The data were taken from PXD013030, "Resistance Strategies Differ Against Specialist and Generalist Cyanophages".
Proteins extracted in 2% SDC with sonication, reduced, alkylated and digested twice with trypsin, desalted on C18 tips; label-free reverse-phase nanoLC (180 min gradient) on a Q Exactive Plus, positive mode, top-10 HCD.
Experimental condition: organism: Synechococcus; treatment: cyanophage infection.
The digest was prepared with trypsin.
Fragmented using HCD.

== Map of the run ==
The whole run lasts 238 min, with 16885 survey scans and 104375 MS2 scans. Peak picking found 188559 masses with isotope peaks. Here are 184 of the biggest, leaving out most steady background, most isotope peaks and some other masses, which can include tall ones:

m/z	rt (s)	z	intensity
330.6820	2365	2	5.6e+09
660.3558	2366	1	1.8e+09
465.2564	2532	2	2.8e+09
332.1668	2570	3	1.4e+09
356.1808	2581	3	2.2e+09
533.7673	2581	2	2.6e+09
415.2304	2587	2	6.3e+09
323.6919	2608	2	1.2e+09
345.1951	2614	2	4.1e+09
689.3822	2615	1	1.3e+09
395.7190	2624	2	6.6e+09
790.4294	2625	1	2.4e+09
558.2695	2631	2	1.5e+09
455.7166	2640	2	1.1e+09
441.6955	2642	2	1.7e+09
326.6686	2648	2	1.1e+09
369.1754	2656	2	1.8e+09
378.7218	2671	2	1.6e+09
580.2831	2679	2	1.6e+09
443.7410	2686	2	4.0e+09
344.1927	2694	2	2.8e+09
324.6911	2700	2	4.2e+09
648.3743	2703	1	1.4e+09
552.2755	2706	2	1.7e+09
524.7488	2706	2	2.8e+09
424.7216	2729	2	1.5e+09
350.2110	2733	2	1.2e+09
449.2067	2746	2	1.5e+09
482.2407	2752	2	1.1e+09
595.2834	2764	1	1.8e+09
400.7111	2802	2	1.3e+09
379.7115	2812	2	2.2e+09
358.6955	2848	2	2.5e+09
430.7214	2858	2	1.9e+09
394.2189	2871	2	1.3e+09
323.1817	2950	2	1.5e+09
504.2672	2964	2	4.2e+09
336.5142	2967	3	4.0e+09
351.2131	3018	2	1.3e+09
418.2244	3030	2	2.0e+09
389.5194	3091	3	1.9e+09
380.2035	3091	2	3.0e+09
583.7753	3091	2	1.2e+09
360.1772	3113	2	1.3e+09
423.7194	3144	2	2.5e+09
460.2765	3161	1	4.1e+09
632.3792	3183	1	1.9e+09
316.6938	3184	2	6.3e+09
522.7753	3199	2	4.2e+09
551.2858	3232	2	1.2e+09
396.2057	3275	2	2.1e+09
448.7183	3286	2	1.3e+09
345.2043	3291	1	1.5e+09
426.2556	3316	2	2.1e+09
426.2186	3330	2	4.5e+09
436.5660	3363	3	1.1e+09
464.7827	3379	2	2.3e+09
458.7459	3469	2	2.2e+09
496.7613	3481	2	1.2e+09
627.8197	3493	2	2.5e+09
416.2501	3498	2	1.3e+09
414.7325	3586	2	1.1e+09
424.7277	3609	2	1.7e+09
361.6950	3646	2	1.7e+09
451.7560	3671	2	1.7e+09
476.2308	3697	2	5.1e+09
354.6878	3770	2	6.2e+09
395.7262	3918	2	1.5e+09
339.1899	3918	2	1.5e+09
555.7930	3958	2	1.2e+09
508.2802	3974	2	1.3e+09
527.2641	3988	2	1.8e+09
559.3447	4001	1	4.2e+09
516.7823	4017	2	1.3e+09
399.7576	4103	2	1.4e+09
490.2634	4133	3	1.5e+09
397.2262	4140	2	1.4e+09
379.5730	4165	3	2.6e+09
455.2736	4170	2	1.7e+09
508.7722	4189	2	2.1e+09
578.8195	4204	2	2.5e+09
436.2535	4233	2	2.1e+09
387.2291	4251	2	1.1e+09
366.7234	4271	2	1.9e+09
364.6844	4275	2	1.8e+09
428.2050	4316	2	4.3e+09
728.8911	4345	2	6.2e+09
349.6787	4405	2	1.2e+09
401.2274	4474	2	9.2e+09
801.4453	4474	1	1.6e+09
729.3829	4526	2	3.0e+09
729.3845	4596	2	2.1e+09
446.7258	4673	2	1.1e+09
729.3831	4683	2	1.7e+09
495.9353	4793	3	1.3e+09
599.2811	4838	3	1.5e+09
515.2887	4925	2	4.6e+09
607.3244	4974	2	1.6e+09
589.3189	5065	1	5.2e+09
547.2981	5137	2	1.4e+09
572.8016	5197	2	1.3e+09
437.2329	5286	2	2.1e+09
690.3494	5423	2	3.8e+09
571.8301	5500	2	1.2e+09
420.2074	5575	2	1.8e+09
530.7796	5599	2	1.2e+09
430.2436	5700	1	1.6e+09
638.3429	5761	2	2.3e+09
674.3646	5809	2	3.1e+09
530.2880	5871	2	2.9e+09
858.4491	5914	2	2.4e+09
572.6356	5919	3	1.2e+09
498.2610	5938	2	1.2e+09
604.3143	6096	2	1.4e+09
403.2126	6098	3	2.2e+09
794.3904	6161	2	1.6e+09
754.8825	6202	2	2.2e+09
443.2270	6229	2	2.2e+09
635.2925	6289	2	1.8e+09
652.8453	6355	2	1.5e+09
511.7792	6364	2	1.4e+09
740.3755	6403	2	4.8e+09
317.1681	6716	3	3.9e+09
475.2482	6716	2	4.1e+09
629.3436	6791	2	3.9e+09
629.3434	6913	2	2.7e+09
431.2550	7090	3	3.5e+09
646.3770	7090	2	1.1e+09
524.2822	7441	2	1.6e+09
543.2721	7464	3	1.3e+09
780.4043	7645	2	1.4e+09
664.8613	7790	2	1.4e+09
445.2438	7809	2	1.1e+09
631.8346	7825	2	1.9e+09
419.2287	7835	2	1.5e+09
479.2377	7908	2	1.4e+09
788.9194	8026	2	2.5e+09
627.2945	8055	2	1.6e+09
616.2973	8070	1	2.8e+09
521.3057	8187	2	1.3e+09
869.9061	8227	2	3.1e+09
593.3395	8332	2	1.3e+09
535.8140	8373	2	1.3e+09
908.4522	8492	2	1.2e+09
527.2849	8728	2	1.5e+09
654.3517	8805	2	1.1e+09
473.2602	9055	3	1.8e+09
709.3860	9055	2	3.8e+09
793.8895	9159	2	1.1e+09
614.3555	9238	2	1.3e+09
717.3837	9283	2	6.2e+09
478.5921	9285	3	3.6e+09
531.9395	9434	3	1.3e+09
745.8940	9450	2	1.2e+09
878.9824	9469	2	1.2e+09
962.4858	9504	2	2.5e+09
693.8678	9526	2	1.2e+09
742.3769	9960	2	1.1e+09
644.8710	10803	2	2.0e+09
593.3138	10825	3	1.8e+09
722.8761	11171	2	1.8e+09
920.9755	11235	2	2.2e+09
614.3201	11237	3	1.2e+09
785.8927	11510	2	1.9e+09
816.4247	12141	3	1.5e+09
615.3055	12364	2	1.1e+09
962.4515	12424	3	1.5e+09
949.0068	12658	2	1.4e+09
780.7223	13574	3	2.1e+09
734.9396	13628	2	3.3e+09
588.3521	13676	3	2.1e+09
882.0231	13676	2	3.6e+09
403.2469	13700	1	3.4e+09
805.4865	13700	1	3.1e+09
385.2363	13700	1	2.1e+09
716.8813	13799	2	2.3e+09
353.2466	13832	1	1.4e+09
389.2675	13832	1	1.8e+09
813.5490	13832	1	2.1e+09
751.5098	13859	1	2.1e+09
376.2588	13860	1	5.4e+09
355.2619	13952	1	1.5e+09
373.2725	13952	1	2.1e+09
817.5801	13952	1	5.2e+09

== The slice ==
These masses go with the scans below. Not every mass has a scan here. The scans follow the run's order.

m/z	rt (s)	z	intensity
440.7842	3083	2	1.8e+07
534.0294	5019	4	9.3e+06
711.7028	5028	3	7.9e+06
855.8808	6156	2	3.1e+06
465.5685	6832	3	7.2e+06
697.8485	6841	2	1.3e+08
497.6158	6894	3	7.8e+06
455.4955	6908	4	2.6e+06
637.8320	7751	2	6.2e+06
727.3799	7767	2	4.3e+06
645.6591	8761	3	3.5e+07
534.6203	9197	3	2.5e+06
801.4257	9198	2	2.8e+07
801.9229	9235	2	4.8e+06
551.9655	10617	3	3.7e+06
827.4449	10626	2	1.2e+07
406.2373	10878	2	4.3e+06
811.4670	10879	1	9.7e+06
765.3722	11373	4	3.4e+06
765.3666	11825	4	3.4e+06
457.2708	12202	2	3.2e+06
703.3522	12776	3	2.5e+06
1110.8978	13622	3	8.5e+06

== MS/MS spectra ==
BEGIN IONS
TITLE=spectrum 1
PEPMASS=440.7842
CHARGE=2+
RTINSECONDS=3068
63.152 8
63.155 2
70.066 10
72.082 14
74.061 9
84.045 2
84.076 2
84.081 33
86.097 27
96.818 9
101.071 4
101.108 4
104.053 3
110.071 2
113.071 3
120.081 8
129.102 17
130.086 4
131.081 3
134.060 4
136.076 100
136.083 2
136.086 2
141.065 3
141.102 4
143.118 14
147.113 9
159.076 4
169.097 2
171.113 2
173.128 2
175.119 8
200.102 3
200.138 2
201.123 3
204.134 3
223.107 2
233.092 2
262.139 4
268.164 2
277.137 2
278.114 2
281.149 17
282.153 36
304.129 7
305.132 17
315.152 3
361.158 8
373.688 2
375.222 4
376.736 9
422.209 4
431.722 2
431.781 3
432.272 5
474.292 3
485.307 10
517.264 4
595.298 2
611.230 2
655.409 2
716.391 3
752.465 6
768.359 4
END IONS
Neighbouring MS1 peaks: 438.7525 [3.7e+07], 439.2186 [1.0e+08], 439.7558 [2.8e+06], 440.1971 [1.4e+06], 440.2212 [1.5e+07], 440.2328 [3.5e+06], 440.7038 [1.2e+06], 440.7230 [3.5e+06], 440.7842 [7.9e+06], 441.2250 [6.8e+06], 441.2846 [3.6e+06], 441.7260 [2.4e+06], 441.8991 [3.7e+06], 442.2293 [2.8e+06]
Marked peaks:
y1 147.113
y2 204.134
y5 485.307
y7 655.409
y8 752.465
y8++ 376.736
y1-H2O 129.102
y1-NH3 130.086
a1 101.108
precursor-H2O++ 431.781
precursor-NH3++ 432.272
internal PAV 268.164
imm P 70.066
imm V 72.082
imm K-NH3 84.081
imm L/I 86.097
Leading candidate: KPAVPLAGK, probability 60%; none of these, probability 40%

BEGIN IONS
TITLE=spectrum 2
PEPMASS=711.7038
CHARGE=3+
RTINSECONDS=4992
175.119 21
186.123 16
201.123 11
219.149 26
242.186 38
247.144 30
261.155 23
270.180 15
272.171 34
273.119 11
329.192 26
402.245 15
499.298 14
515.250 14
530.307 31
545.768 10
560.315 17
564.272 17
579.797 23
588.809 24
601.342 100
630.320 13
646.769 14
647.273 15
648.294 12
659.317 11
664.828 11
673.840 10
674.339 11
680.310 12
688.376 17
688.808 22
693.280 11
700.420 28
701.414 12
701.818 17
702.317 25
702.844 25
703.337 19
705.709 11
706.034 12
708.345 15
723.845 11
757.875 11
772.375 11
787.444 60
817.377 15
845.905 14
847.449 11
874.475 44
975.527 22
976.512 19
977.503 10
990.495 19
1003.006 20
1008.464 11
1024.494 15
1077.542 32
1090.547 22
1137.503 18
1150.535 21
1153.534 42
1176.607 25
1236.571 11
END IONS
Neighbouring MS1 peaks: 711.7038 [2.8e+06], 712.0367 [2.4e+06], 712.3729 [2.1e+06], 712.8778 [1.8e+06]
Marked peaks:
y1 175.119
y3 402.245
y4 530.307
y5 601.342
y6 700.420
y7 787.444
y8 874.475
y9 975.527
y10 1090.547
y10++ 545.768
y19++ 1003.006
b11++ 579.797
b12++ 630.320
b13++ 673.840
y13-H2O++ 674.339
b13-H2O++ 664.828
b14-H2O++ 708.345
b15-H2O++ 757.875
precursor-H2O+++ 705.709
precursor-NH3+++ 706.034
Leading candidate: KPGKPM(ox)LSSTDTSSVAQLNR, probability 98%

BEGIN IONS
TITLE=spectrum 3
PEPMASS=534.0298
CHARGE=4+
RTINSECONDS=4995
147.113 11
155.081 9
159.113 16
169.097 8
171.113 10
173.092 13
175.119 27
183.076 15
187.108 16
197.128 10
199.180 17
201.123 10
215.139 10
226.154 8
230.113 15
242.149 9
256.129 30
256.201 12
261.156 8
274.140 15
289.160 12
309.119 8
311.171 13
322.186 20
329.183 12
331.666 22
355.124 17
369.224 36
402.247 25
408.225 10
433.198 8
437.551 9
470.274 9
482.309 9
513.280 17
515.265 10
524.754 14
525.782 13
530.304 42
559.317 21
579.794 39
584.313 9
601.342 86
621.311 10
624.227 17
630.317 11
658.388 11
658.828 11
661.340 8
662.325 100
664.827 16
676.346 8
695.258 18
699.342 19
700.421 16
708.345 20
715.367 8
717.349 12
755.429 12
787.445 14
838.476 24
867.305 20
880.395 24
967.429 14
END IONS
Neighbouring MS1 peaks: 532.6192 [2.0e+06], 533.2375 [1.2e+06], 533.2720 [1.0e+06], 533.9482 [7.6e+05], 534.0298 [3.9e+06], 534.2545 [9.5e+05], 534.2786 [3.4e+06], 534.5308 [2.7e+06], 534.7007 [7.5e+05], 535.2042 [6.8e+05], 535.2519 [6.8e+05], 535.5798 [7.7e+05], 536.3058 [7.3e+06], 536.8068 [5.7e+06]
Same neutral mass as scan 2, at another charge and at about the same time. Shared peaks include scan 2's b11++, b12++, y1, y3, y4, y5 and y7.
Marked peaks:
y1 175.119
y2 289.160
y3 402.247
y4 530.304
y5 601.342
y7 787.445
b2 226.154
b11++ 579.794
b12++ 630.317
b14++ 717.349
y4-NH3 513.280
y5-NH3 584.313
b12-H2O++ 621.311
b13-H2O++ 664.827
b14-H2O++ 708.345
internal SSV-H2O 256.129
internal SSV 274.140
Leading candidate: KPGKPM(ox)LSSTDTSSVAQLNR, probability 98%

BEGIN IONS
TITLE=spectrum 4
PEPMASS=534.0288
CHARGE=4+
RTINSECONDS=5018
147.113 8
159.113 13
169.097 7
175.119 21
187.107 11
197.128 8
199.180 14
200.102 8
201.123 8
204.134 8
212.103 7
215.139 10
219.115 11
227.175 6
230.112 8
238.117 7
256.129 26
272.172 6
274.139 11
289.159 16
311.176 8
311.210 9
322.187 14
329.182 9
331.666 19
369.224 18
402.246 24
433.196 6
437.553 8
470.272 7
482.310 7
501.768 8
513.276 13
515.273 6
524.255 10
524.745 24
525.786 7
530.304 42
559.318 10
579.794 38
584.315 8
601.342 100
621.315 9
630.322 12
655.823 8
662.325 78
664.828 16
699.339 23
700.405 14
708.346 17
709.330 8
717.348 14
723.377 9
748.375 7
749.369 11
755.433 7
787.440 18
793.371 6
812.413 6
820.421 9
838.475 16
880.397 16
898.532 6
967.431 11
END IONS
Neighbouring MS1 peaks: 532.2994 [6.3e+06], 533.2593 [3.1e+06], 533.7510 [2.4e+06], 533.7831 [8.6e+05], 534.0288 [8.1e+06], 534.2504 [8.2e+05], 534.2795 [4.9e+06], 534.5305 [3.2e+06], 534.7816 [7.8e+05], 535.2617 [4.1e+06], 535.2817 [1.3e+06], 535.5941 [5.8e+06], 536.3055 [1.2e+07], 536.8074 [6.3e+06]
Same neutral mass as scan 2, at another charge and at about the same time. The peaks in common include that scan's b11++, b12++, y1, y3, y4, y5, y6 and y7.
Marked peaks:
y1 175.119
y2 289.159
y3 402.246
y4 530.304
y5 601.342
y6 700.405
y7 787.440
b11++ 579.794
b12++ 630.322
b14++ 717.348
y4-NH3 513.276
y5-NH3 584.315
b12-H2O++ 621.315
b13-H2O++ 664.828
b14-H2O++ 708.346
internal SSV-H2O 256.129
internal SSV 274.139
Leading candidate: KPGKPM(ox)LSSTDTSSVAQLNR, probability 90%

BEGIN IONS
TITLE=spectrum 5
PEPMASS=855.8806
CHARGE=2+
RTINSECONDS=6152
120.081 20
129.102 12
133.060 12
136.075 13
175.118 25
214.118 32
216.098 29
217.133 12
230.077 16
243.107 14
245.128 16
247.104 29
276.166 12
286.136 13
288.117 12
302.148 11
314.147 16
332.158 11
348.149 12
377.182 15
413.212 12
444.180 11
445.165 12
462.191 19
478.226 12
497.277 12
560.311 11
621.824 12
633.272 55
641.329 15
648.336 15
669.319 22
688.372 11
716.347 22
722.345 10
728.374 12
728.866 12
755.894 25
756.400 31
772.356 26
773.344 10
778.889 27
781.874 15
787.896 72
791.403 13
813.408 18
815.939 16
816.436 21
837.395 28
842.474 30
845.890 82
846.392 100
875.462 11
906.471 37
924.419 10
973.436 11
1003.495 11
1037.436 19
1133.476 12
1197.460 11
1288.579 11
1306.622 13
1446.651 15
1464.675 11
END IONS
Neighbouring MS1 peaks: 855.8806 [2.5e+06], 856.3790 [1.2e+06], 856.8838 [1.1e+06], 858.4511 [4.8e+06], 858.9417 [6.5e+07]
Marked peaks:
y1 133.060
y2 247.104
y3 348.149
y4 462.191
b2 214.118
b3 377.182
b4 478.226
b6 648.336
b15 1464.675
y2-NH3 230.077
y4-H2O 444.180
y4-NH3 445.165
b12-NH3 1133.476
b15-H2O 1446.651
imm Y 136.075
Leading candidate: VNYTGIDGTDGGVNTNN, probability 99%

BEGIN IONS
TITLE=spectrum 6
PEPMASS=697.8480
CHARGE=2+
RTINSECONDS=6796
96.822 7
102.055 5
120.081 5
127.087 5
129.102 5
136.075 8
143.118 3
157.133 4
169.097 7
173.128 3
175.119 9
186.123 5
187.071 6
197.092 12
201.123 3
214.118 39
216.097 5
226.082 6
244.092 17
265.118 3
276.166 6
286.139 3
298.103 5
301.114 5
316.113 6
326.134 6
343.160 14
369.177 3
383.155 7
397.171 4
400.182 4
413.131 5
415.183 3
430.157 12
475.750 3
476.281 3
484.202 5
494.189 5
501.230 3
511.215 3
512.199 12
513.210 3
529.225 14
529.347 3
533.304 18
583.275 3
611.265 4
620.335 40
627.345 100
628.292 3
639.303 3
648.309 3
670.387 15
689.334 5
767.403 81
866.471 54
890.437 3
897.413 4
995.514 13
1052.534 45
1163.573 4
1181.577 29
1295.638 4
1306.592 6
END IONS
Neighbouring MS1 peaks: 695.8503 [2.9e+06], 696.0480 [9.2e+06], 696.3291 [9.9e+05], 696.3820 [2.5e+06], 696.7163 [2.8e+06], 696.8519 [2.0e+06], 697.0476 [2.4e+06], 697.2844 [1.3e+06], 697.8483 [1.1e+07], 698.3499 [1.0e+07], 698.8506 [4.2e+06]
Marked peaks:
y1 175.119
y2 276.166
y4 476.281
y5 533.304
y6 620.335
y7 767.403
y8 866.471
y9 995.514
y10 1052.534
y11 1181.577
y12++ 648.309
b2 214.118
b3 343.160
b4 400.182
b5 529.225
b6 628.292
y11-H2O 1163.573
y12-H2O++ 639.303
b2-NH3 197.092
b3-NH3 326.134
b4-NH3 383.155
b5-H2O 511.215
b5-NH3 512.199
b6-NH3 611.265
a2 186.123
a5 501.230
precursor-NH3++ 689.334
internal SI-CO 173.128
internal EG 187.071
internal SI 201.123
internal NE-CO 216.097
internal NE-H2O 226.082
internal NE 244.092
internal GEV 286.139
internal EGE-H2O 298.103
internal NEG 301.114
internal EGE 316.113
internal EGEV 415.183
internal NEGE 430.157
imm E 102.055
imm F 120.081
Leading candidate: VNEGEVFSGSITR, probability 99%

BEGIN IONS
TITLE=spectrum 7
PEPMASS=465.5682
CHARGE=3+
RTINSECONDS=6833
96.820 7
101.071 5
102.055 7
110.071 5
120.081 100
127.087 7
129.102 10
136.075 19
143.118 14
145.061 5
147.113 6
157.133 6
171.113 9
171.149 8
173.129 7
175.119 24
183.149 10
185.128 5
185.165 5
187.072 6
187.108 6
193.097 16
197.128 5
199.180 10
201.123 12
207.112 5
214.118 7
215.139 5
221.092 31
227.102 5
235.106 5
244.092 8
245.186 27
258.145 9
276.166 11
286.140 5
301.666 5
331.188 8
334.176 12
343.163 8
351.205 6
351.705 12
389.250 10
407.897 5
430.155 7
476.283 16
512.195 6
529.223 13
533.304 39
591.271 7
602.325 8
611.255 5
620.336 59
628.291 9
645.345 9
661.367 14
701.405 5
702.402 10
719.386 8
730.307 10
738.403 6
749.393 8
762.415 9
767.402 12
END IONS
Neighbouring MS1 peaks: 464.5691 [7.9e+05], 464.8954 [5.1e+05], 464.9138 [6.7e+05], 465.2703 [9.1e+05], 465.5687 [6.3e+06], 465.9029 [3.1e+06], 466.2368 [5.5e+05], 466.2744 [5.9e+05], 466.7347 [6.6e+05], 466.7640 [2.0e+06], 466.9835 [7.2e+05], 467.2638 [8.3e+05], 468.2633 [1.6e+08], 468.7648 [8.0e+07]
The same neutral mass as scan 6, in a different charge state. Recurring here: scan 6's b5, b6, y1, y2, y4, y5, y6 and y7.
Marked peaks:
y1 175.119
y2 276.166
y3 389.250
y4 476.283
y5 533.304
y6 620.336
y7 767.402
b2 214.118
b3 343.163
b5 529.223
b6 628.291
y6-H2O 602.325
y6-H2O++ 301.666
y7-H2O 749.393
b5-NH3 512.195
internal SG 145.061
internal SI-CO 173.129
internal EG 187.072
internal IT-H2O 197.128
internal SI 201.123
internal FS-CO 207.112
internal IT 215.139
internal FS 235.106
internal NE 244.092
internal GSI 258.145
internal GEV 286.140
internal VFS 334.176
internal NEGE 430.155
imm E 102.055
imm F 120.081
Leading candidate: VNEGEVFSGSITR, probability 99%

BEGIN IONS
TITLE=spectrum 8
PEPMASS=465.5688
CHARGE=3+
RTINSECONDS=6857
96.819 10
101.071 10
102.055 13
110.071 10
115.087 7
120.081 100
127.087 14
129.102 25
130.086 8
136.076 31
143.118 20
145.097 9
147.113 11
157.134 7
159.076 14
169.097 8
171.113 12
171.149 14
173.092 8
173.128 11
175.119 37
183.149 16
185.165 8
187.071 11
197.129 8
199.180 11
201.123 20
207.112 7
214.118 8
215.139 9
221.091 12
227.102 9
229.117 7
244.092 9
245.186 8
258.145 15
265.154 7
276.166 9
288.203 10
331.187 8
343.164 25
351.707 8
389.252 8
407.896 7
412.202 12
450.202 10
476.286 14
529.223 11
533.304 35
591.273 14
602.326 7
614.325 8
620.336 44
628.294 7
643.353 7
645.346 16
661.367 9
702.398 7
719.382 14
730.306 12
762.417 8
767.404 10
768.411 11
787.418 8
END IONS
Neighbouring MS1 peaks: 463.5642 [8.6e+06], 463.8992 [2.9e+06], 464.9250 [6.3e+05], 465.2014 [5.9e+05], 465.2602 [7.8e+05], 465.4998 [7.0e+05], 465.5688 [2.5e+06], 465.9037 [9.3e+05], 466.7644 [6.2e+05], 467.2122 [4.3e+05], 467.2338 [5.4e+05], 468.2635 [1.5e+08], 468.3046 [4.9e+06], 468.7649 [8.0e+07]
The same precursor as scan 7 and at about the same time. Recurring here: that scan's b6, y1, y2, y3, y4, y5, y6 and y7.
Marked peaks:
y1 175.119
y2 276.166
y3 389.252
y4 476.286
y5 533.304
y6 620.336
y7 767.404
b2 214.118
b3 343.164
b5 529.223
b6 628.294
y6-H2O 602.326
internal GSI 258.145
imm E 102.055
imm F 120.081
Leading candidate: VNEGEVFSGSITR, probability 99%

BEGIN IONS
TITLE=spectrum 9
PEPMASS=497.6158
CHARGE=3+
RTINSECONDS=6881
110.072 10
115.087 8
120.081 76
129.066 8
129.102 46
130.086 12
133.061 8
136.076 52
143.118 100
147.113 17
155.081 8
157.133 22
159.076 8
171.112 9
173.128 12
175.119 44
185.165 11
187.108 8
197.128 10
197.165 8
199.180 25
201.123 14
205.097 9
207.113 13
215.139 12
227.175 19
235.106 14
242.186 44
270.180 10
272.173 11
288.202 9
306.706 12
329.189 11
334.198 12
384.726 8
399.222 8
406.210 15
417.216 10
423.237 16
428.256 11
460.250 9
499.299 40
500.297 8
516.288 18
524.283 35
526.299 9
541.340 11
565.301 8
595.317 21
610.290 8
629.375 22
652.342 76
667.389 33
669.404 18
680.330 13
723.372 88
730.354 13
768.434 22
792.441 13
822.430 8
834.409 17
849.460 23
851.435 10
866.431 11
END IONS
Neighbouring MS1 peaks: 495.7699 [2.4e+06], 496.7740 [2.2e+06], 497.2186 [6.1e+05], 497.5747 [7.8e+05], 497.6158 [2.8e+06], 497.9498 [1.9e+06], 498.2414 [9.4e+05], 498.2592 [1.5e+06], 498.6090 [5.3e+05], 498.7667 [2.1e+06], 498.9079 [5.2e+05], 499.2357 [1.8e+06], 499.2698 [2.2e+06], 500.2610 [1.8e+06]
Marked peaks:
y1 175.119
y3 423.237
y4 524.283
y5 595.317
y6 652.342
y7 723.372
y8 851.435
b1 171.112
b3 428.256
b4 541.340
y3-NH3 406.210
y8-NH3 834.409
y8-H2O++ 417.216
b10-NH3++ 526.299
a1 143.118
internal AG 129.066
imm F 120.081
Leading candidate: (cam)-IKELVQAGATTFR, probability 65%; IKE(cam)LVQAGATTFR, probability 10%; none of these, probability 25%

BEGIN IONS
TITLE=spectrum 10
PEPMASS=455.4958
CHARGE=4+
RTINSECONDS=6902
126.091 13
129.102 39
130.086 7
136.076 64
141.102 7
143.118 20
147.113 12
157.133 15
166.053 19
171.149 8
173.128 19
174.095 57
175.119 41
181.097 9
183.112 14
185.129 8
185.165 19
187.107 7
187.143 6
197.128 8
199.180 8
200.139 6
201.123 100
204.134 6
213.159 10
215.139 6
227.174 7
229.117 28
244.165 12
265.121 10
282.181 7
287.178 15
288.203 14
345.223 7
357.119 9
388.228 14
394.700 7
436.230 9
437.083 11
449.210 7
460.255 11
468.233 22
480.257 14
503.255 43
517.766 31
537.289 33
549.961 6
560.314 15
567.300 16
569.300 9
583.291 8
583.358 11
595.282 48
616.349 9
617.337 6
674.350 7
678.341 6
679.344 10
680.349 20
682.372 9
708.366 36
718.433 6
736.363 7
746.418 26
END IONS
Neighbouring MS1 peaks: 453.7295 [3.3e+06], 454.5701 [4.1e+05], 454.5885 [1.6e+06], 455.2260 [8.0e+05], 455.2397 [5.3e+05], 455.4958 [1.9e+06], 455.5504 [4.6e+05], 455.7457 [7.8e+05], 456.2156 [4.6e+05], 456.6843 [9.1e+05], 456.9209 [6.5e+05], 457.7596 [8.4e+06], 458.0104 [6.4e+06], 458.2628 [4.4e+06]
Marked peaks:
y1 175.119
y4 537.289
y5 674.350
y6++ 394.700
y7++ 468.233
y8++ 517.766
y9++ 567.300
b2 201.123
b2-H2O 183.112
b3-H2O 282.181
a2 173.128
internal VVFN 460.255
Leading candidate: VTVEASVVVFNHPQHR, probability 99%

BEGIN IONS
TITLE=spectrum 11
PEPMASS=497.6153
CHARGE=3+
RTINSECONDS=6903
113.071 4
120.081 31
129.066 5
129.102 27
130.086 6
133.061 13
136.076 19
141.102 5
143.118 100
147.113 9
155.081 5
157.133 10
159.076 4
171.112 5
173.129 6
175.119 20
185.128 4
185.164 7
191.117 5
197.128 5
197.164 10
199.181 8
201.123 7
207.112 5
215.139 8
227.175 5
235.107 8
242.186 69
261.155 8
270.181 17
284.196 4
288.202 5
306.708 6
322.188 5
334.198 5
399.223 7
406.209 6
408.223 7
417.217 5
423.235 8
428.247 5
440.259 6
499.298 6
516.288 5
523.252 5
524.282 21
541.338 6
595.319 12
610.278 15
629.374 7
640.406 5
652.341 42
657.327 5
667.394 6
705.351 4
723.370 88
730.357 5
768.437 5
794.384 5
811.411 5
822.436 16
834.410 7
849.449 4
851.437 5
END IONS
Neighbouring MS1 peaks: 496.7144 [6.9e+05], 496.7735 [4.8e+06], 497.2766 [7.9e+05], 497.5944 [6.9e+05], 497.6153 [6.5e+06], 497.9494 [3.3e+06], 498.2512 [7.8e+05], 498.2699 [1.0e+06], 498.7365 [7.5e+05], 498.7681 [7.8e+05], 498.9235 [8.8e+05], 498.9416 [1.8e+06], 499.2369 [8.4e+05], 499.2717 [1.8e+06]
Marked peaks:
y1 175.119
y2 322.188
y3 423.235
y4 524.282
y5 595.319
y6 652.341
y7 723.370
y8 851.437
b1 171.112
b3 428.247
b4 541.338
b5 640.406
y3-NH3 406.209
y8-NH3 834.410
y8-H2O++ 417.217
b2-H2O++ 141.102
a1 143.118
internal AG 129.066
imm F 120.081
Leading candidate: (cam)-IKELVQAGATTFR, probability 55%; IKE(cam)LVQAGATTFR, probability 10%; none of these, probability 35%

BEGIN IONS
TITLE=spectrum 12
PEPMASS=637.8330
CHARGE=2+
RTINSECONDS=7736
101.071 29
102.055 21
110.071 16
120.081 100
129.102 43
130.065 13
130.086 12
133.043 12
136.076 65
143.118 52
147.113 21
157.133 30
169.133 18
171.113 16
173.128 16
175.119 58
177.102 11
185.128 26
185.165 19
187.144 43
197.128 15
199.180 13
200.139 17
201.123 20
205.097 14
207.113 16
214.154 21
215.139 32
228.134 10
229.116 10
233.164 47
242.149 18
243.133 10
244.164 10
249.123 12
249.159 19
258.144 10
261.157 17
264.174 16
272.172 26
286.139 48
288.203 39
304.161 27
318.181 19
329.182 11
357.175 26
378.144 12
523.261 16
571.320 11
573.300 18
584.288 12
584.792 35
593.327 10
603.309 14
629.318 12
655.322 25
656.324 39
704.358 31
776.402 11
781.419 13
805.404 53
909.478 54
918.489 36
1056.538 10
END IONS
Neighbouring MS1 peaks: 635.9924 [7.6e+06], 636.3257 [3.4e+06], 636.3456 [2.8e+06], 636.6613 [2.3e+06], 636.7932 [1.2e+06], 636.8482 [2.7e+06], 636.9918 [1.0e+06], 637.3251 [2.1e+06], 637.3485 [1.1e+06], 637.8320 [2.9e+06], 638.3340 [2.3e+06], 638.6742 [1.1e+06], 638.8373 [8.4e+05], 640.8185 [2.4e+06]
Marked peaks:
y1 175.119
y2 304.161
y5 603.309
y6 704.358
y7 805.404
y8 918.489
b3 286.139
b4 357.175
a3 258.144
a4 329.182
precursor-NH3++ 629.318
imm E 102.055
Leading candidate: GDLALTTAIDER, probability 98%

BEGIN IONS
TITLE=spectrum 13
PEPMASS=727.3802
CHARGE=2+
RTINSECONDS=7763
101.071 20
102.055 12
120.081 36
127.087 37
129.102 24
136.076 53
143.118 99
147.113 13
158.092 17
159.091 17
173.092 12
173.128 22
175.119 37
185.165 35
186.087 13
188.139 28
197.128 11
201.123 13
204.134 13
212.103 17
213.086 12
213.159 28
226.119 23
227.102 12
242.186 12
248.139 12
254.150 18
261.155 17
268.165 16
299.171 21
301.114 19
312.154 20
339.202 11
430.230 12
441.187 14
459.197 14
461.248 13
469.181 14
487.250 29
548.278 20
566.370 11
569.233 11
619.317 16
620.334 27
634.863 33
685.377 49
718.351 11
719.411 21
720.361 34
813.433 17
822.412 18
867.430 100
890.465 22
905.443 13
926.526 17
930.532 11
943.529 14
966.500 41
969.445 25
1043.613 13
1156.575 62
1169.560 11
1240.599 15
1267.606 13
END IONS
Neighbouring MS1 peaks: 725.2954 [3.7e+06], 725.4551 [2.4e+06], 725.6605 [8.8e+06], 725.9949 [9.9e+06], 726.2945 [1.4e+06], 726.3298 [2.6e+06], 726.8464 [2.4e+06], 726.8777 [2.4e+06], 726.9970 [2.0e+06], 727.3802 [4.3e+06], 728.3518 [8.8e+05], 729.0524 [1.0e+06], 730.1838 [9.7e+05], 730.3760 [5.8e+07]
Marked peaks:
y1 175.119
y7 822.412
y8 969.445
y10 1169.560
y11 1240.599
b2 213.159
y1-NH3 158.092
y6-NH3 718.351
y8-CH4SO 905.443
a2 185.165
imm E 102.055
imm F 120.081
Leading candidate: LVATVM(ox)SNLGFER picked at isotope +1, probability 75%; none of these, probability 25%

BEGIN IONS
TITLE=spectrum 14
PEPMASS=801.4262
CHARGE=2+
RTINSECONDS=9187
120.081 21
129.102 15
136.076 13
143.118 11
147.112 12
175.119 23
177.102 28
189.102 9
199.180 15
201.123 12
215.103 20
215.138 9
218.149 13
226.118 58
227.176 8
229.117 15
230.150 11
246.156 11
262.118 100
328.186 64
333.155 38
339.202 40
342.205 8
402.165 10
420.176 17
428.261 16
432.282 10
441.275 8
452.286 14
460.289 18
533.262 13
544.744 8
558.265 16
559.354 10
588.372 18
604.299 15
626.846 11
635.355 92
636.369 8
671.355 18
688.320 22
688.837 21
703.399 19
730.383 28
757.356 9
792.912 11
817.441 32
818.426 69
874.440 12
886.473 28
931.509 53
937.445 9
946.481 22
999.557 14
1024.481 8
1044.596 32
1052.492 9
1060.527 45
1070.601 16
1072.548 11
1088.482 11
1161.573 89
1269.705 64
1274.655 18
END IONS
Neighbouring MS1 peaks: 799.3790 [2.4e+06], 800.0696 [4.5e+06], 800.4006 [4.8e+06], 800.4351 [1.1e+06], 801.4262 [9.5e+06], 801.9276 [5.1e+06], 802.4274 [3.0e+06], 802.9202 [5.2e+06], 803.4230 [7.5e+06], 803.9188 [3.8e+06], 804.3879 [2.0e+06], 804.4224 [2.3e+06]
Marked peaks:
y1 175.119
y2 246.156
y4 460.289
y5 559.354
y7 817.441
y8 946.481
y9 1060.527
y10 1161.573
y11 1274.655
b2 215.103
b3 328.186
b4 441.275
precursor-NH3++ 792.912
internal DLL 342.205
Leading candidate: VDLLTNEEEVTLAR, probability 99%

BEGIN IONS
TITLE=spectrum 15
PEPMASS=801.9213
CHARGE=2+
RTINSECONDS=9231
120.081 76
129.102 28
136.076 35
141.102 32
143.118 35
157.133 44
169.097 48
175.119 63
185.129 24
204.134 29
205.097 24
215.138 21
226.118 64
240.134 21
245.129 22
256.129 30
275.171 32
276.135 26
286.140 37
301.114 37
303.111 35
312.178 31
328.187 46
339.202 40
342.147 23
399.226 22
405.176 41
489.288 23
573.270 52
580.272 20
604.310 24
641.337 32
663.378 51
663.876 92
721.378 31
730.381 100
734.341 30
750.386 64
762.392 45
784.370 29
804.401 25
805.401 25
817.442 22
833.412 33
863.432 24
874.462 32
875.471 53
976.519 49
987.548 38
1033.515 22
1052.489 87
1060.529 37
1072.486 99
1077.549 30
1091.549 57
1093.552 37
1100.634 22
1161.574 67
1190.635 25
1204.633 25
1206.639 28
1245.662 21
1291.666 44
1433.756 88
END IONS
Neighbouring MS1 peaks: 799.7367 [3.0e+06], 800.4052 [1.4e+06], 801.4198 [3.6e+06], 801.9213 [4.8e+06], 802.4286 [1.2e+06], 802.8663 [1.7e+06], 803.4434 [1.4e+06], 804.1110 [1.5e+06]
Marked peaks:
y1 175.119
y7 817.442
y9 1060.529
y10 1161.574
b3 328.187
Leading candidate: VDLLTNEEEVTLAR picked at isotope +1, probability 85%; none of these, probability 15%

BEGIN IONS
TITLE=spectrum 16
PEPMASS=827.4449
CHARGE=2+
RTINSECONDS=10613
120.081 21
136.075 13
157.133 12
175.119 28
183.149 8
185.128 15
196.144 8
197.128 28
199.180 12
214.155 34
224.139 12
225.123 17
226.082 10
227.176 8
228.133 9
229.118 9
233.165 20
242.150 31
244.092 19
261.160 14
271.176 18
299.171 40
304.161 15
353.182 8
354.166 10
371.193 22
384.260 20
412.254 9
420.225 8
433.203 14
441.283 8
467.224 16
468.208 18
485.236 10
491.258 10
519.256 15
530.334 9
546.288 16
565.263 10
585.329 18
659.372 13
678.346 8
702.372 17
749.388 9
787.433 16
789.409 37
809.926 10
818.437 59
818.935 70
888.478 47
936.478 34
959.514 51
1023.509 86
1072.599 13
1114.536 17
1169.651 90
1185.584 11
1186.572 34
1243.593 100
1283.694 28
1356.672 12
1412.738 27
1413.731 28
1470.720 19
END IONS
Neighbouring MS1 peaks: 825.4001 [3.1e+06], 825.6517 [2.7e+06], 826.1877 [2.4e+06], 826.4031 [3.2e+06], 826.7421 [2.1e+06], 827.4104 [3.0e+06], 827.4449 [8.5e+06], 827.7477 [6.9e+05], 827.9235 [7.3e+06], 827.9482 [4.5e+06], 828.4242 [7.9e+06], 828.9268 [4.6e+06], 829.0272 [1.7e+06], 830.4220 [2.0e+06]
Marked peaks:
y1 175.119
y2 304.161
y3 433.203
y4 546.288
y5 659.372
y6 787.433
y7 888.478
y8 959.514
y9 1072.599
y10 1169.651
y10++ 585.329
y11 1283.694
y12 1412.738
b2 242.150
b3 371.193
b4 485.236
b2-H2O 224.139
b2-NH3 225.123
b3-H2O 353.182
b3-NH3 354.166
b4-H2O 467.224
b4-NH3 468.208
b5-NH3 565.263
b6-NH3 678.346
b7-NH3 749.388
a2 214.155
precursor-H2O++ 818.437
precursor-NH3++ 818.935
internal LA-CO 157.133
internal LA 185.128
internal LL-CO 199.180
internal EN-H2O 226.082
internal LL 227.176
internal EN 244.092
y12 isotope 1413.731
Leading candidate: QLENPLATQLLEER, probability 99%

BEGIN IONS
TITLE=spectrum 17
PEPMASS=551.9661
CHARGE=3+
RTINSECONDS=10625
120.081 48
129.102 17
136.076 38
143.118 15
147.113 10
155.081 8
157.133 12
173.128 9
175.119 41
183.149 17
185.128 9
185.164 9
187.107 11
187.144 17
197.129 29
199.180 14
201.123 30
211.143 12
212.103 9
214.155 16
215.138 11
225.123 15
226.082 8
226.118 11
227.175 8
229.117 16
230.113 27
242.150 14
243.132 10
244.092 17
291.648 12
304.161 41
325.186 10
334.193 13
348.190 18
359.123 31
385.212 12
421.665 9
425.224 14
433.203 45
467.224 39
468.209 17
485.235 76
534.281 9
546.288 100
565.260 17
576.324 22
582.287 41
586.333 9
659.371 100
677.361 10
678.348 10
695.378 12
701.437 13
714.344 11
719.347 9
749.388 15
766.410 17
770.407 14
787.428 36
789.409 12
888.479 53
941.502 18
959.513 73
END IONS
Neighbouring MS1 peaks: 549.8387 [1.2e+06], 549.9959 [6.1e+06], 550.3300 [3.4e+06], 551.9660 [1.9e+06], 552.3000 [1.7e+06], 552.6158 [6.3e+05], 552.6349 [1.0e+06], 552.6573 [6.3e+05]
Same neutral mass as scan 16, in a different charge state and at about the same time. Shared peaks include scan 16's y1, y2, y3, y4, y5, y6, y7 and y8.
Marked peaks:
y1 175.119
y2 304.161
y3 433.203
y4 546.288
y5 659.371
y6 787.428
y7 888.479
y8 959.513
b2 242.150
b4 485.235
b5 582.287
b6 695.378
b7 766.410
y6-NH3 770.407
y6-H2O++ 385.212
y8-H2O 941.502
y10-H2O++ 576.324
b2-NH3 225.123
b4-H2O 467.224
b4-NH3 468.209
b5-NH3 565.260
b6-H2O 677.361
b6-NH3 678.348
b7-NH3 749.388
a2 214.155
internal LA-CO 157.133
internal PL-CO 183.149
internal LA 185.128
internal LL-CO 199.180
internal PL 211.143
internal NP 212.103
internal LE-CO 215.138
internal EN-H2O 226.082
internal LL 227.175
internal TQ 230.113
internal LE 243.132
internal EN 244.092
internal NPL 325.186
Leading candidate: QLENPLATQLLEER, probability 99%

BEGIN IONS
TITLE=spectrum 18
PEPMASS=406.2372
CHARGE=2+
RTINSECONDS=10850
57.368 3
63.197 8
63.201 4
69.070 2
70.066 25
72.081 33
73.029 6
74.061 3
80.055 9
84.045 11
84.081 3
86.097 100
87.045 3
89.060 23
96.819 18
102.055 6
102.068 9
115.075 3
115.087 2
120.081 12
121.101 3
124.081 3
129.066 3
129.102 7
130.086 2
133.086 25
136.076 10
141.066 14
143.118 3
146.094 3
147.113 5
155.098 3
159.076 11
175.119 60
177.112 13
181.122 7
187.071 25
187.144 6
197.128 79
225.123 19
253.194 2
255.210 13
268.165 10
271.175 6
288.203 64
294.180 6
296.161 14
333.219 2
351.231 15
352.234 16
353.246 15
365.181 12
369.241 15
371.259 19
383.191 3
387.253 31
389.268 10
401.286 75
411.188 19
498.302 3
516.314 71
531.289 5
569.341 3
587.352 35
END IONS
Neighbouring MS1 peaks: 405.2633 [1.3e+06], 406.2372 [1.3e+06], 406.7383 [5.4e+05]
Marked peaks:
y1 175.119
y2 288.203
y3 401.286
y4 516.314
y5 587.352
y5++ 294.180
b2 225.123
b3 296.161
b4 411.188
y2-NH3 271.175
y4-H2O 498.302
y5-H2O 569.341
a1 84.045
a2 197.128
a3 268.165
a4 383.191
internal AD-CO 159.076
internal AD 187.071
imm L/I 86.097
Leading candidate: (pyro)-QLADLLR, probability 99%

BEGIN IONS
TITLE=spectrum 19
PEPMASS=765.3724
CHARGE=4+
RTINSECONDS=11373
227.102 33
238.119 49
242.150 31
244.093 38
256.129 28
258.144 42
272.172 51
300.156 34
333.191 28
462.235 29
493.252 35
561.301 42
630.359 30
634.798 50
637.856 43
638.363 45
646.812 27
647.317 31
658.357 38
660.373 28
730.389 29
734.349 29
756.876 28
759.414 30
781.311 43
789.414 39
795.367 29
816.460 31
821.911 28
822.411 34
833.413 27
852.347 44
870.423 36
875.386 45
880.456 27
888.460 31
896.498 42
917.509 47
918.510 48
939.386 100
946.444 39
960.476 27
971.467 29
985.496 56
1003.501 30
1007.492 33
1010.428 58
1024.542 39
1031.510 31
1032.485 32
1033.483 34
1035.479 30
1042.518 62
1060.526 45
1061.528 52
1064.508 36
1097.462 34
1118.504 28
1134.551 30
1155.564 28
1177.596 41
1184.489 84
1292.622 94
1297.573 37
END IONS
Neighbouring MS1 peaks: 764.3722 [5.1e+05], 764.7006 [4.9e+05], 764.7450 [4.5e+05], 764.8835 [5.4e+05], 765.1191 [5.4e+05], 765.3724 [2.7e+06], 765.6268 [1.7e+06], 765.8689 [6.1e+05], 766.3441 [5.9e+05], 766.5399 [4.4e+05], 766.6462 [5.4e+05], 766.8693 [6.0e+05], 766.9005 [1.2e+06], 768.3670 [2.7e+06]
Marked peaks:
y4 462.235
y7 781.311
y8 852.347
y9 939.386
y10 1010.428
y11 1097.462
y12 1184.489
y13 1297.573
b3 258.144
b10 1007.492
b11 1064.508
b12 1177.596
b13 1292.622
b13++ 646.812
b18++ 880.456
y9-CH4SO 875.386
b17-H2O++ 821.911
b17-NH3++ 822.411
internal PAS-H2O 238.119
internal AVA 242.150
internal PAS 256.129
b13++ isotope 647.317
Leading candidate: SAVANAEHNLGLDPASLVISSASADM(ox)GPSMK picked at isotope +2, probability 85%; none of these, probability 15%

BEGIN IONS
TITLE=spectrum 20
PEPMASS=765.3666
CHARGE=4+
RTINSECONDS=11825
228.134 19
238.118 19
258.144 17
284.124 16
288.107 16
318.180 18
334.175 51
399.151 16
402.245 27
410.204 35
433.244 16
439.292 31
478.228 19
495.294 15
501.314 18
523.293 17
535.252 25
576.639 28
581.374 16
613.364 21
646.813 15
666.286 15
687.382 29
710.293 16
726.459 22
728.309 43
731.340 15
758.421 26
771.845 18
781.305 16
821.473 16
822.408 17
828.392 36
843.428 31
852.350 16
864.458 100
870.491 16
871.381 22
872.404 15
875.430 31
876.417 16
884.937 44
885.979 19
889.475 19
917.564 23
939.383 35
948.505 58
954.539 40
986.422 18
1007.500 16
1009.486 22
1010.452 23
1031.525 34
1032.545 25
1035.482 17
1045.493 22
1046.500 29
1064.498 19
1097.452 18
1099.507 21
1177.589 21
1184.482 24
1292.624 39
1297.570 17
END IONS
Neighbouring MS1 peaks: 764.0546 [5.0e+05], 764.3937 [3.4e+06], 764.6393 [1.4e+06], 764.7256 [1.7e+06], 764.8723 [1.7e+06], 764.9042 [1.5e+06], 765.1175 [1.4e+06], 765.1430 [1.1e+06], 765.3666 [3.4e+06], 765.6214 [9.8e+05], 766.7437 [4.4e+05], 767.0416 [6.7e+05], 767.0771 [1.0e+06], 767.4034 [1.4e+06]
Marked peaks:
y4 478.228
y5 535.252
y6 666.286
y7 781.305
y8 852.350
y9 939.383
y11 1097.452
y12 1184.482
y13 1297.570
b3 258.144
b10 1007.500
b11 1064.498
b12 1177.589
b13 1292.624
b13++ 646.813
b11-H2O 1046.500
b17-NH3++ 822.408
internal DPA 284.124
Leading candidate: SAVANAEHNLGLDPASLVISSASADMGPSM(ox)K picked at isotope +2, probability 85%; none of these, probability 15%

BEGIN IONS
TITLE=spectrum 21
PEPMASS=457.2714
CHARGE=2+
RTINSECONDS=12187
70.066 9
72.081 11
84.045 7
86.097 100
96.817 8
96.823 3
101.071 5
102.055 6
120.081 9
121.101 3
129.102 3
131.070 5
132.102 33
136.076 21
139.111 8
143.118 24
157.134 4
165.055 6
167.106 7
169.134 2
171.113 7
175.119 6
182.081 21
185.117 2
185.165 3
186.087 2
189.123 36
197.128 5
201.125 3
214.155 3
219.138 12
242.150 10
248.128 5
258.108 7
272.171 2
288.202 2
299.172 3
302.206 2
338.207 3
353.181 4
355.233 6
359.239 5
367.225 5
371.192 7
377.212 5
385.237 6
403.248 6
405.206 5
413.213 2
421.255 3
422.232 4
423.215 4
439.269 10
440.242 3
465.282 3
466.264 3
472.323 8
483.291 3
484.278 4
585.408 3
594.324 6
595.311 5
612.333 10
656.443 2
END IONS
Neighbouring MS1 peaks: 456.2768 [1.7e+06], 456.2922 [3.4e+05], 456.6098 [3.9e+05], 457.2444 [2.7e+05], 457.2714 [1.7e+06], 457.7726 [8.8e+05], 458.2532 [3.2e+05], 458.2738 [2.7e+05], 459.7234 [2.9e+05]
Marked peaks:
y1 132.102
y2 189.123
y3 302.206
b2 242.150
b3 355.233
b4 483.291
b5 612.333
y2-H2O 171.113
b3-NH3 338.207
b4-H2O 465.282
b4-NH3 466.264
b5-H2O 594.324
b5-NH3 595.311
a1 101.071
a2 214.155
internal QE 258.108
internal LQE-H2O 353.181
internal LQE 371.192
internal LLQE 484.278
imm E-H2O 84.045
imm L/I 86.097
imm E 102.055
Leading candidate: QLLQELGL, probability 99%

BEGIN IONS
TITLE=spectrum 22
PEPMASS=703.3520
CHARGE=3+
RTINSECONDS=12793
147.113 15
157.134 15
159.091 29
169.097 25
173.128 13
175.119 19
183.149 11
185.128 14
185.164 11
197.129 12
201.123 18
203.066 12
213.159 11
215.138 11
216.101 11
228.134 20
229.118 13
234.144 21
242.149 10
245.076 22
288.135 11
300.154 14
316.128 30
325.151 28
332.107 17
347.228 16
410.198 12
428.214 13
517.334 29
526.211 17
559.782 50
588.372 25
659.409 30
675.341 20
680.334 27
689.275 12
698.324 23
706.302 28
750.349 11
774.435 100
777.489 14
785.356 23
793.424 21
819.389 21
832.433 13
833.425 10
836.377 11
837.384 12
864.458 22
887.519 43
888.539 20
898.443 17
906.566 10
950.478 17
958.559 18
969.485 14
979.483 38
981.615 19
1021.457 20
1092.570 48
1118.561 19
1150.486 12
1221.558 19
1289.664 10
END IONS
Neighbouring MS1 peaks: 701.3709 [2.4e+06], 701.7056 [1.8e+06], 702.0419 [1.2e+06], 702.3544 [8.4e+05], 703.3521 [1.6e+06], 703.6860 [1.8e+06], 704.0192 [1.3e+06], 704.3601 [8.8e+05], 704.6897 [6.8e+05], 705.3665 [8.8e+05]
Marked peaks:
y1 147.113
y2 234.144
y3 347.228
y5 517.334
y6 588.372
y7 659.409
y8 774.435
y9 887.519
y10 958.559
y13 1289.664
b2 242.149
b4 428.214
b6 706.302
b7 819.389
b10 1150.486
b5-NH3 526.211
b6-NH3 689.275
internal LAD 300.154
internal SDE 332.107
Leading candidate: QLADDYLSDEAIDAAGLLSK, probability 99%

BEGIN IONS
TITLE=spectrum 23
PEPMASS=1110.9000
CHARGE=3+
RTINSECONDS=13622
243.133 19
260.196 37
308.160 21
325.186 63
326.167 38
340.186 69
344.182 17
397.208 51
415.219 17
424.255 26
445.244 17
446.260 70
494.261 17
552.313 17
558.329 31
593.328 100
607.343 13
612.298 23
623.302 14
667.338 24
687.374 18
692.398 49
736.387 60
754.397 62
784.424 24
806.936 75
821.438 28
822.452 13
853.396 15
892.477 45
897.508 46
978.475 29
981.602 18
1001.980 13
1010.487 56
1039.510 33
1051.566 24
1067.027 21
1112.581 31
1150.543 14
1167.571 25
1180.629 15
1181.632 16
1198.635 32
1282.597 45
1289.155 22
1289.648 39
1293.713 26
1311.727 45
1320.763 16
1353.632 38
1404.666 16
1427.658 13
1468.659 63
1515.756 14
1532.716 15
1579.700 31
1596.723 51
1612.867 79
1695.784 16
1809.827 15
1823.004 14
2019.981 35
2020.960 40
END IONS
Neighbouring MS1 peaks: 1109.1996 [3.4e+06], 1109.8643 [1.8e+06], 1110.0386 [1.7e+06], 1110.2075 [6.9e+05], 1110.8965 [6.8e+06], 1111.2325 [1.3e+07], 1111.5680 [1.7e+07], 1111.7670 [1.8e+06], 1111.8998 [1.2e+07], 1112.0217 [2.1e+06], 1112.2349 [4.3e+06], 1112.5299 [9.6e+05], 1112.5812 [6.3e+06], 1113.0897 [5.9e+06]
Marked peaks:
y2 260.196
y4 446.260
y5 593.328
y6 692.398
y7 821.438
y8 892.477
y9 1039.510
y10 1167.571
y11 1282.597
y12 1353.632
y13 1468.659
y14 1596.723
y15 1695.784
y16 1809.827
y18 2019.981
y18++ 1010.487
y19++ 1067.027
y23++ 1289.155
b2 243.133
b3 344.182
b4 415.219
b7 754.397
b10 1051.566
b11 1198.635
b12 1311.727
y10-NH3 1150.543
y13-CH4SO 1404.666
y14-CH4SO 1532.716
y14-NH3 1579.700
y18-NH3++ 1001.980
b3-H2O 326.167
b4-H2O 397.208
b5-H2O 494.261
b6-H2O 607.343
b7-H2O 736.387
b11-H2O 1180.629
b12-H2O 1293.713
internal PLN 325.186
internal PLE 340.186
internal PLNV 424.255
internal PSLF 445.244
internal PLNVQ 552.313
internal PSLFL 558.329
internal PLNVQD 667.338
b11-H2O isotope 1181.632
y23++ isotope 1289.648
Leading candidate: ELTAPLEPSLFLPLNVQDADQM(ox)AEVFGEIK, probability 99%

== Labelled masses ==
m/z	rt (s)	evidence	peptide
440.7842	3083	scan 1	KPAVPLAGK (uncertain)
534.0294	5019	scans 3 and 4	KPGKPM(ox)LSSTDTSSVAQLNR
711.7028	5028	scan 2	KPGKPM(ox)LSSTDTSSVAQLNR
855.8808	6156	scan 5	VNYTGIDGTDGGVNTNN
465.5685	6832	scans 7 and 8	VNEGEVFSGSITR
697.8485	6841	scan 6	VNEGEVFSGSITR
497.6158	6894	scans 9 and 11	(cam)-IKELVQAGATTFR (uncertain)
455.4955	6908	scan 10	VTVEASVVVFNHPQHR
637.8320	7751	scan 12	GDLALTTAIDER
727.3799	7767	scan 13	LVATVM(ox)SNLGFER picked at isotope +1 (uncertain)
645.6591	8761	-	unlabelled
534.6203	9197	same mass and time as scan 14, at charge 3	VDLLTNEEEVTLAR
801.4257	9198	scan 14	VDLLTNEEEVTLAR
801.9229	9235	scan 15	VDLLTNEEEVTLAR picked at isotope +1
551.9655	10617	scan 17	QLENPLATQLLEER
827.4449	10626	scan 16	QLENPLATQLLEER
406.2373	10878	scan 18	(pyro)-QLADLLR
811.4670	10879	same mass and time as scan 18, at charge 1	(pyro)-QLADLLR
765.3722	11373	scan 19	SAVANAEHNLGLDPASLVISSASADM(ox)GPSMK picked at isotope +2
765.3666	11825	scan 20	SAVANAEHNLGLDPASLVISSASADMGPSM(ox)K picked at isotope +2
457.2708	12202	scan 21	QLLQELGL
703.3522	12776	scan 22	QLADDYLSDEAIDAAGLLSK
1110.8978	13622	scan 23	ELTAPLEPSLFLPLNVQDADQM(ox)AEVFGEIK